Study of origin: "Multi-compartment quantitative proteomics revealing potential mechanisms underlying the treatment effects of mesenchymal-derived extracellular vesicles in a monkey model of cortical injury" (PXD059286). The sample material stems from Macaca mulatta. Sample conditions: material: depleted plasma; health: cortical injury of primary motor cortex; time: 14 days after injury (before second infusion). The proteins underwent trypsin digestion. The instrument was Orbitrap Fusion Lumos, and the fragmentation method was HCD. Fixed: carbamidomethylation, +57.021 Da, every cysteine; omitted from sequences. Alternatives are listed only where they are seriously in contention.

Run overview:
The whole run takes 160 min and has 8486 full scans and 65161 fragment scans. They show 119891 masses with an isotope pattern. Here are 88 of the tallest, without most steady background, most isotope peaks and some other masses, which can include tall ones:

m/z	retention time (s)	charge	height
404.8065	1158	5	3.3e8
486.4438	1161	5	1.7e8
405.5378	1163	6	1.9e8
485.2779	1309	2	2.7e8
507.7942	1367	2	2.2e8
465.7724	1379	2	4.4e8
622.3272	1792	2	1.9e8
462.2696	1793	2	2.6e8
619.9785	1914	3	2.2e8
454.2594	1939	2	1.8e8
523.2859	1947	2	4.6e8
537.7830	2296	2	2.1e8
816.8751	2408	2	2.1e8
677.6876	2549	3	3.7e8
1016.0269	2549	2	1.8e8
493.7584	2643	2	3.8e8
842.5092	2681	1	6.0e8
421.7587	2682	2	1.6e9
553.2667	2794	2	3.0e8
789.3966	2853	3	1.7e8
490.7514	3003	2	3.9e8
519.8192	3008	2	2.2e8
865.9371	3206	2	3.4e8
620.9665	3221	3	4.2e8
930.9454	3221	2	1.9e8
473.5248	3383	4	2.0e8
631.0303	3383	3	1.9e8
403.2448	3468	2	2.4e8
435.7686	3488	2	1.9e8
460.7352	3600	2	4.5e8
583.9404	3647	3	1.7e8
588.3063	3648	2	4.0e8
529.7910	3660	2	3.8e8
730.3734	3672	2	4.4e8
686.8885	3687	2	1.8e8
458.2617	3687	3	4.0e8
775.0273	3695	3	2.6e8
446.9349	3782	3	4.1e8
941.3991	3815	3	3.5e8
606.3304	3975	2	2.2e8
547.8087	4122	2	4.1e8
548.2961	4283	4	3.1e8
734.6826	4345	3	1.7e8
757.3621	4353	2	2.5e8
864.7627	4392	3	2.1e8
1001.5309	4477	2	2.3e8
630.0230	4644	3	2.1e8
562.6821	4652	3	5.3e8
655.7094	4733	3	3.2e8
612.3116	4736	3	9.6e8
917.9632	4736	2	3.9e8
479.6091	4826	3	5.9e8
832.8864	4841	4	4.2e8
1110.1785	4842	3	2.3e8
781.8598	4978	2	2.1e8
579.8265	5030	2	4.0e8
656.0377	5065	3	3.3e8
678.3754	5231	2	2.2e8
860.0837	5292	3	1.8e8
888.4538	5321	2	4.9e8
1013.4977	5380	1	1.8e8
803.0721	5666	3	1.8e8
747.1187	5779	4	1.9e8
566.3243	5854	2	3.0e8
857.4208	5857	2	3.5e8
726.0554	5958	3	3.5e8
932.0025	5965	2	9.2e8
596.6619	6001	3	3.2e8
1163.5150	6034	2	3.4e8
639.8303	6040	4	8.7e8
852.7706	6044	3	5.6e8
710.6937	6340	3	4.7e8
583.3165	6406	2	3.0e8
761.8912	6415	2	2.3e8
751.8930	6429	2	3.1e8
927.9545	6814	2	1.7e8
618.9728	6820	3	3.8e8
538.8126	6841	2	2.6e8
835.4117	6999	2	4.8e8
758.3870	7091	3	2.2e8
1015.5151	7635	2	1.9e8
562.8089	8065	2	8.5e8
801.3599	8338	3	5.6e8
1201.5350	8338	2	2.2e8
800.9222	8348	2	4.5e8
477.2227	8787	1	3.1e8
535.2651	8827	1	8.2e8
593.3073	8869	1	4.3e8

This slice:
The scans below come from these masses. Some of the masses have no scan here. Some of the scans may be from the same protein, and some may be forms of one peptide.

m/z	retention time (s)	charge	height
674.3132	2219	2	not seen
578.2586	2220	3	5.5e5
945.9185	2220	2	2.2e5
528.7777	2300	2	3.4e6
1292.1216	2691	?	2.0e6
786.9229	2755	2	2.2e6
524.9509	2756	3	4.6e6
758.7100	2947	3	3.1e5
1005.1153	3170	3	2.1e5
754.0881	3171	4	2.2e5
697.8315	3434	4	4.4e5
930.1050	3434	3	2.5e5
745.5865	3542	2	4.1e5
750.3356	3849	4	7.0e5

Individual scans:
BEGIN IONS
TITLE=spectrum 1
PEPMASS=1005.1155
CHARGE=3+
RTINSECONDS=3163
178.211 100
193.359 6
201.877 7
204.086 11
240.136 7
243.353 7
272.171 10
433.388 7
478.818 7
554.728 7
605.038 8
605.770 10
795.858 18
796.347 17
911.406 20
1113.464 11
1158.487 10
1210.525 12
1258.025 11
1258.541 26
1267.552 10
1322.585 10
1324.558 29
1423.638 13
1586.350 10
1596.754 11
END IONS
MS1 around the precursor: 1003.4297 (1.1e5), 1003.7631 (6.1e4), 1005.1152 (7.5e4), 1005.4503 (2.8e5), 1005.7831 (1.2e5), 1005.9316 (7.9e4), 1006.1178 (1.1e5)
Peak annotations:
272.17 → y2
911.41 → y7
1113.46 → y8
1210.53 → y9
605.77 → y9^2
1267.55 → y10
1324.56 → y11
1423.64 → y12
1258.03 → y21^2
795.86 → b14^2
Candidates, best first:
* AGLEKNYCRNPDGDVGGPW[Oxidation]CYTTNPR, very low
From: Plasminogen (PLG, P12545), if the peptide is right

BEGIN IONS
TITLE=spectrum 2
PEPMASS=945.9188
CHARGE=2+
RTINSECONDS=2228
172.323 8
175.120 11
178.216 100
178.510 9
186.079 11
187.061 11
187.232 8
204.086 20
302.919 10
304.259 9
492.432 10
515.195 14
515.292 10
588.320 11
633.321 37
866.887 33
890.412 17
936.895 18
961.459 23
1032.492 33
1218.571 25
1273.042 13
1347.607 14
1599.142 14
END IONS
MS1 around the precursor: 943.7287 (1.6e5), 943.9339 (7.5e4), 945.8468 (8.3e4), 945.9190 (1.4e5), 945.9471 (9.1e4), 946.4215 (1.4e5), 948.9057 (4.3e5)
Peak annotations:
175.12 → y1
633.32 → y5
890.41 → y7
961.46 → y8
1032.49 → y9
1218.57 → y10
1347.61 → y11
866.89 → y14^2
Candidates, best first:
* GTPCQEWAAQEPHSHR, high
From: Plasminogen (PLG, P12545)

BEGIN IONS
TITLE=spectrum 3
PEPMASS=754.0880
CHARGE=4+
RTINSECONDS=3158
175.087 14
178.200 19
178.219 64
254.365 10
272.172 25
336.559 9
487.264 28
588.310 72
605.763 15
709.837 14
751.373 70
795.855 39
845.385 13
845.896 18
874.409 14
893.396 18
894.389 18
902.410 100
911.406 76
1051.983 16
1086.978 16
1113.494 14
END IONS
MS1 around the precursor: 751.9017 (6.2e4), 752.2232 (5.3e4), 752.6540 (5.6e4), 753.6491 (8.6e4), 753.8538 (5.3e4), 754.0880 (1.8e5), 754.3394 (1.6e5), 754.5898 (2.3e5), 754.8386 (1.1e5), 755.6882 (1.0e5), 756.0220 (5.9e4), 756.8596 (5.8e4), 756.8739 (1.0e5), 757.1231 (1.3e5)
Peak annotations:
272.17 → y2
487.26 → y4
588.31 → y5
751.37 → y6
911.41 → y7
1113.49 → y8
605.76 → y9^2
709.84 → b12^2
795.86 → b14^2
845.39 → b15^2
902.41 → b17^2
1051.98 → b19^2
893.40 → y7-H2O
894.39 → y7-NH3
Candidates, best first:
* AGLEKNYCRNPDGDVGGPW[Oxidation]CYTTNPR, very low
From: Plasminogen (PLG, P12545), if the peptide is right

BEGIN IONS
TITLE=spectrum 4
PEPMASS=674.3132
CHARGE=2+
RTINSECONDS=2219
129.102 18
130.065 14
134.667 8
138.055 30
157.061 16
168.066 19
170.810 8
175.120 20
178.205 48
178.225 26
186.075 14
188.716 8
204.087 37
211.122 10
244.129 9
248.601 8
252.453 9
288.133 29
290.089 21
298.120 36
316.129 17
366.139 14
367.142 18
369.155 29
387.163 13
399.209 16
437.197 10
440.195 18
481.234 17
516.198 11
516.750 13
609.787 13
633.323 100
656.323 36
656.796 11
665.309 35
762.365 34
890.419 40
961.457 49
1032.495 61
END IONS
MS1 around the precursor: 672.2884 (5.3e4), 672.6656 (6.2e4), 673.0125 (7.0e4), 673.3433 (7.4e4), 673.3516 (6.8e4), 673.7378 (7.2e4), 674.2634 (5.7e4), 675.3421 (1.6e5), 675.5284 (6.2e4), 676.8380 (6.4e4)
Relative to scan 2, the neutral mass is about 543.21 Da lighter. The peaks in common include scan 2's y1, y5, y7, y8 and y9.
Peak annotations:
175.12 → y1
399.21 → y3
633.32 → y5
762.37 → y6
890.42 → y7
961.46 → y8
481.23 → y8^2
1032.50 → y9
516.75 → y9^2
609.79 → y10^2
316.13 → b2
387.16 → b3
437.20 → y7-NH3^2
298.12 → b2-H2O
369.16 → b3-H2O
440.20 → b4-H2O
288.13 → a2
665.31 → p-H2O^2
Candidates, best first:
* EWAAQEPHSHR, high
From: Plasminogen (PLG, P12545)

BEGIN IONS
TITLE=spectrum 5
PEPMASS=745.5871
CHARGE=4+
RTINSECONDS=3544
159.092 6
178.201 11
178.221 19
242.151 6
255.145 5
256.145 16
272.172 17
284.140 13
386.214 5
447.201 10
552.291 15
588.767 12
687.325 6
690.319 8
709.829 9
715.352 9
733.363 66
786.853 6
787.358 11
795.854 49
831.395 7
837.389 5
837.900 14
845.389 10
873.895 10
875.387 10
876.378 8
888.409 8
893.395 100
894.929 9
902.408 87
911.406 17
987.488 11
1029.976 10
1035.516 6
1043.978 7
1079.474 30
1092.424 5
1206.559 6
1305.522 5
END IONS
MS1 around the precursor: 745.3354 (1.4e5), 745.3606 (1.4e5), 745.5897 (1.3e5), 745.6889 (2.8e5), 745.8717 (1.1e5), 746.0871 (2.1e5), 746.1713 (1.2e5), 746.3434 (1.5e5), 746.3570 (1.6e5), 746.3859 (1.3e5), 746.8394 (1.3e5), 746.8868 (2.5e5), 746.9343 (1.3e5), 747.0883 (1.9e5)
Peak annotations:
272.17 → y2
386.21 → y3
733.36 → y6
893.40 → y7
447.20 → y7^2
1079.47 → y8
588.77 → y9^2
242.15 → b3
709.83 → b12^2
795.85 → b14^2
845.39 → b15^2
873.90 → b16^2
902.41 → b17^2
1043.98 → b19^2
255.15 → y2-NH3
552.29 → y5-H2O
715.35 → y6-H2O
875.39 → y7-H2O
786.85 → b14-H2O^2
256.15 → int PW-CO
284.14 → int PW
159.09 → W immonium
787.36 → b14-H2O^2 isotope
Candidates, best first:
* AGLEKNYCRNPDGDVGGPWCYT[Dehydrated]TNPR, very low
* AGLEKNYCRNPDGDVGGPWCYTT[Dehydrated]NPR, very low
From: Plasminogen (PLG, P12545), if the peptide is right

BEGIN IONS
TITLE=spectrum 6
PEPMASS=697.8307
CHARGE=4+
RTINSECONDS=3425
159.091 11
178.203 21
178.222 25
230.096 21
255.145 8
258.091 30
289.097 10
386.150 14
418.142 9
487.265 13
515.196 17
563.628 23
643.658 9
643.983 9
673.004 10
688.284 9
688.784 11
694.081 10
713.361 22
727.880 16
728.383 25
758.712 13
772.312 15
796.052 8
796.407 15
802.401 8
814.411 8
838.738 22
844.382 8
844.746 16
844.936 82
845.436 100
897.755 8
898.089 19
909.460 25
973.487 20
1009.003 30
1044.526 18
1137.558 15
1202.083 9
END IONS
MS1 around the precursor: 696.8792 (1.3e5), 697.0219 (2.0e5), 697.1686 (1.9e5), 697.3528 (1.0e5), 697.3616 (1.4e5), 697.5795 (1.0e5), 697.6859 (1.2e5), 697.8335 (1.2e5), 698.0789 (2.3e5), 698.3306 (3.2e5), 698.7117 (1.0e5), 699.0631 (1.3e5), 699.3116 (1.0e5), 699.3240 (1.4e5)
Peak annotations:
487.27 → y4
713.36 → y6
814.41 → y7
727.88 → y12^2
796.41 → y13^2
844.94 → y14^2
563.63 → y14^3
909.46 → y15^2
973.49 → y16^2
1009.00 → y17^2
673.00 → y17^3
1044.53 → y18^2
1137.56 → y19^2
758.71 → y19^3
1202.08 → y20^2
897.76 → y22^3
258.09 → b2
386.15 → b3
515.20 → b4
772.31 → b6
255.15 → y2-NH3
230.10 → a2
289.10 → int CQ
418.14 → int CQE
159.09 → W immonium
728.38 → y12^2 isotope
845.44 → y14^2 isotope
898.09 → y22^3 isotope
Candidates, best first:
* PCQEWAAQEPHSHRIFTPETNPR, high
From: Plasminogen (PLG, P12545)

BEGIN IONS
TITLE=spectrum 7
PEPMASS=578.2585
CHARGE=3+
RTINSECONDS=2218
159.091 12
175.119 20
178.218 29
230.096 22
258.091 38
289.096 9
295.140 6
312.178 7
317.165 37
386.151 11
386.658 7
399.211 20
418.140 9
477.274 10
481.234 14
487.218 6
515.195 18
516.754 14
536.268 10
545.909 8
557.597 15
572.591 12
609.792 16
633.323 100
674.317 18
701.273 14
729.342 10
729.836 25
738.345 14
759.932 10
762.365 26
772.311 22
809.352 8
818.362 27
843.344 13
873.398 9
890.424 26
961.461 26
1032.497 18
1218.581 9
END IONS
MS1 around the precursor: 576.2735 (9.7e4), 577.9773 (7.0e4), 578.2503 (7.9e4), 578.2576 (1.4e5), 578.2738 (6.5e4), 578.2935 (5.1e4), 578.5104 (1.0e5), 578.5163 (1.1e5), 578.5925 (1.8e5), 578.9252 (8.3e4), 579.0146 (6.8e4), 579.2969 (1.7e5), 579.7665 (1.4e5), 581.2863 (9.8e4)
Against scan 2, the neutral mass is about 158.07 Da lighter. The two peak together, so the shorter may have broken off the longer in the ion source. Recurring here: scan 2's y1, y5, y7, y8, y9 and y10.
Peak annotations:
175.12 → y1
312.18 → y2
399.21 → y3
536.27 → y4
633.32 → y5
317.17 → y5^2
762.37 → y6
890.42 → y7
961.46 → y8
481.23 → y8^2
1032.50 → y9
516.75 → y9^2
1218.58 → y10
609.79 → y10^2
674.32 → y11^2
738.35 → y12^2
818.36 → y13^2
545.91 → y13^3
258.09 → b2
386.15 → b3
515.20 → b4
701.27 → b5
772.31 → b6
843.34 → b7
873.40 → y7-NH3
729.34 → y12-H2O^2
729.84 → y12-NH3^2
809.35 → y13-H2O^2
230.10 → a2
572.59 → p-NH3^3
289.10 → int CQ
418.14 → int CQE
159.09 → W immonium
Candidates, best first:
* PCQEWAAQEPHSHR, high
From: Plasminogen (PLG, P12545)

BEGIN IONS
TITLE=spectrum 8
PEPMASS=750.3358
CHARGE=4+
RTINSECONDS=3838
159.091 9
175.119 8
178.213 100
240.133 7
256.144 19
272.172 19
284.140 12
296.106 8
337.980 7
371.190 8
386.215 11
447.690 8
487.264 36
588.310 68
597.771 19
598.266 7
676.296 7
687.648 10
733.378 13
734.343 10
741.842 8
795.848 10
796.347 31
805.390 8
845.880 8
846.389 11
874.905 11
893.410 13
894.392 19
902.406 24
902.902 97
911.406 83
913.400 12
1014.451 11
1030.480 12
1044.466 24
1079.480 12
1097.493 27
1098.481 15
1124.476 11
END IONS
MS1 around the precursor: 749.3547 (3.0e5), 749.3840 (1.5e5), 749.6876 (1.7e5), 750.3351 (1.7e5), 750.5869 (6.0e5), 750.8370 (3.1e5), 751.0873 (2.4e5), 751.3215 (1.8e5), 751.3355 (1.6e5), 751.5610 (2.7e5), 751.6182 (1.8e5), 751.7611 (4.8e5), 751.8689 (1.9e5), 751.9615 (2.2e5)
Peak annotations:
175.12 → y1
272.17 → y2
386.22 → y3
487.26 → y4
588.31 → y5
911.41 → y7
1097.49 → y8
597.77 → y9^2
371.19 → b4
796.35 → b14^2
845.88 → b15^2
902.90 → b17^2
1044.47 → b19^2
1124.48 → b20^2
734.34 → y6-NH3
447.69 → y7-NH3^2
1079.48 → y8-H2O
256.14 → int PW-CO
284.14 → int PW
159.09 → W immonium
846.39 → b15^2 isotope
Candidates, best first:
* AGLEKNYCRN[Deamidated]PDGDVGGPWCYTTNPR, low
* AGLEKN[Deamidated]YCRNPDGDVGGPWCYTTNPR, low
From: Plasminogen (PLG, P12545)

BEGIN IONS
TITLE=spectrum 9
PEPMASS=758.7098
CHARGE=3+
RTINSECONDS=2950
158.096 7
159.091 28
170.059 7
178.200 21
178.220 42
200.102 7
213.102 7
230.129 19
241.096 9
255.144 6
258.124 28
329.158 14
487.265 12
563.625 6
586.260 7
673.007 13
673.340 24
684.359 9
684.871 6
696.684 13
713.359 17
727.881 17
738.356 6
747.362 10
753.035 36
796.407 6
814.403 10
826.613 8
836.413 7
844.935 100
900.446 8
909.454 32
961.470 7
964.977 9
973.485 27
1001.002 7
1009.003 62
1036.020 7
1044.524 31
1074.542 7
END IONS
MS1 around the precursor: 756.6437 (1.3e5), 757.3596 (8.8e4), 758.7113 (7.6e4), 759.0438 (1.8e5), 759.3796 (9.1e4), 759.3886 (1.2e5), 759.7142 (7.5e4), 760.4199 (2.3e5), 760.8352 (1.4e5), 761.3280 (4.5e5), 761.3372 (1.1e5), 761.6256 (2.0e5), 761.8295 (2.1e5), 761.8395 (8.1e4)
Compared with scan 6, this peptide measures about 514.19 Da lighter. The peaks in common include scan 6's y12^2, y13^2, y14^2, y15^2, y16^2, y17^2, y17^3 and y18^2. Shifted by that mass: that scan's b6 to 258.12 (b2 here).
Peak annotations:
487.27 → y4
713.36 → y6
814.40 → y7
961.47 → y8
1074.54 → y9
684.36 → y11^2
727.88 → y12^2
796.41 → y13^2
844.94 → y14^2
909.45 → y15^2
973.49 → y16^2
1009.00 → y17^2
673.01 → y17^3
1044.52 → y18^2
696.68 → y18^3
258.12 → b2
329.16 → b3
586.26 → b5
255.14 → y2-NH3
836.41 → y14-NH3^2
900.45 → y15-H2O^2
964.98 → y16-NH3^2
1036.02 → y18-NH3^2
230.13 → a2
753.04 → p-NH3^3
200.10 → int AQ
159.09 → W immonium
673.34 → y17^3 isotope
Candidates, best first:
* WAAQEPHSHRIFTPETNPR, high
From: Plasminogen (PLG, P12545)

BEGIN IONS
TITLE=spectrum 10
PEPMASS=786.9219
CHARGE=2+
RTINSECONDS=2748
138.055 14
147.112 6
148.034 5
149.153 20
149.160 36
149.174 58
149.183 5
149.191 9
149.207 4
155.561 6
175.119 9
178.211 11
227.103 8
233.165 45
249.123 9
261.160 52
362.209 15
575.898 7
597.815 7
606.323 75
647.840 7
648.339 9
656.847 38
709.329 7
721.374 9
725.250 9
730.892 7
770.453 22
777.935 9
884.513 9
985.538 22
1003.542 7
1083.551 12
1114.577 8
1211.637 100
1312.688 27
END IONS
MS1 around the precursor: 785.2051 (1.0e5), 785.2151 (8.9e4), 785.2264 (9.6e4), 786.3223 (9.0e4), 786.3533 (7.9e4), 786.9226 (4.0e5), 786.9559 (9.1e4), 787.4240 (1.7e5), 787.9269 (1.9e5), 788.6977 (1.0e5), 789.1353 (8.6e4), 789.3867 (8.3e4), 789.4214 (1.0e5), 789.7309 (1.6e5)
Peak annotations:
147.11 → y1
770.45 → y7
985.54 → y9
1114.58 → y10
1211.64 → y11
606.32 → y11^2
1312.69 → y12
656.85 → y12^2
261.16 → b2
362.21 → b3
597.82 → y11-NH3^2
647.84 → y12-H2O^2
648.34 → y12-NH3^2
721.37 → y13-H2O^2
233.17 → a2
227.10 → int PE
249.12 → int FT
Candidates, best first:
* IFTPETNPRAGLEK, fairly high
From: Plasminogen (PLG, P12545)

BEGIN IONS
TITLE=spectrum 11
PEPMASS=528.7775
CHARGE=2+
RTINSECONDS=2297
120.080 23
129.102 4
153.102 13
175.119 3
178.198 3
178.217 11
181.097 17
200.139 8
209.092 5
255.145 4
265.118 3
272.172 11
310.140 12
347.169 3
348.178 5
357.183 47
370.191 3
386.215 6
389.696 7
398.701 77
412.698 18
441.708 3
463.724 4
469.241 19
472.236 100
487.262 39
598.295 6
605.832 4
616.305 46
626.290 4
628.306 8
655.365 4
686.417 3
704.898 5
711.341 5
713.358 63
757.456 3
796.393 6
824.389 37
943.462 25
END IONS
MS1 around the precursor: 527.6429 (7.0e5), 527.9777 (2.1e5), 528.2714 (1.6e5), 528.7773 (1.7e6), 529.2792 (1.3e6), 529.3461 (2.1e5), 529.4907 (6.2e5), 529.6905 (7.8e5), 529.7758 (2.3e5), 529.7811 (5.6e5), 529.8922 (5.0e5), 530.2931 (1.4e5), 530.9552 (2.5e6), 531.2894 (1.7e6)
Peak annotations:
175.12 → y1
272.17 → y2
386.22 → y3
487.26 → y4
616.31 → y5
713.36 → y6
357.18 → y6^2
796.39 → y7
398.70 → y7^2
943.46 → y8
472.24 → y8^2
255.15 → y2-NH3
598.30 → y5-H2O
348.18 → y6-H2O^2
389.70 → y7-H2O^2
463.72 → y8-NH3^2
153.10 → int T[Dehydrated]P-CO
181.10 → int T[Dehydrated]P
310.14 → int T[Dehydrated]PE
120.08 → F immonium
Candidates, best first:
* IFT[Dehydrated]PETNPR, fairly high
From: Plasminogen (PLG, P12545)

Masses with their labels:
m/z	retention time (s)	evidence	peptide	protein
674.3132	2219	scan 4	EWAAQEPHSHR	PLG
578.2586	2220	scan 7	PCQEWAAQEPHSHR	PLG
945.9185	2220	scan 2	GTPCQEWAAQEPHSHR	PLG
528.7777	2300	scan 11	IFT[Dehydrated]PETNPR	PLG
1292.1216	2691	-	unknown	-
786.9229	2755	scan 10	IFTPETNPRAGLEK	PLG
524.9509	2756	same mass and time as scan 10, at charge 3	IFTPETNPRAGLEK	PLG
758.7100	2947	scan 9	WAAQEPHSHRIFTPETNPR	PLG
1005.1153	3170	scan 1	AGLEKNYCRNPDGDVGGPW[Oxidation]CYTTNPR (only a guess)	PLG, if the peptide is right
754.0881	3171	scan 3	AGLEKNYCRNPDGDVGGPW[Oxidation]CYTTNPR (only a guess)	PLG, if the peptide is right
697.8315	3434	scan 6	PCQEWAAQEPHSHRIFTPETNPR	PLG
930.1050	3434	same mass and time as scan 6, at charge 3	PCQEWAAQEPHSHRIFTPETNPR	PLG
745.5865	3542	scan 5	AGLEKNYCRNPDGDVGGPWCYT[Dehydrated]TNPR (only a guess)	PLG, if the peptide is right
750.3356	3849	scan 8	AGLEKNYCRN[Deamidated]PDGDVGGPWCYTTNPR (site uncertain)	PLG

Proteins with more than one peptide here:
- Scans 2, 4, 6, 7, 8, 9, 10 and 11: 8 peptides of Plasminogen (PLG, P12545). These scans cover residues 499-549 of its 810 residues. Scans 1, 3 and 5 may belong here too.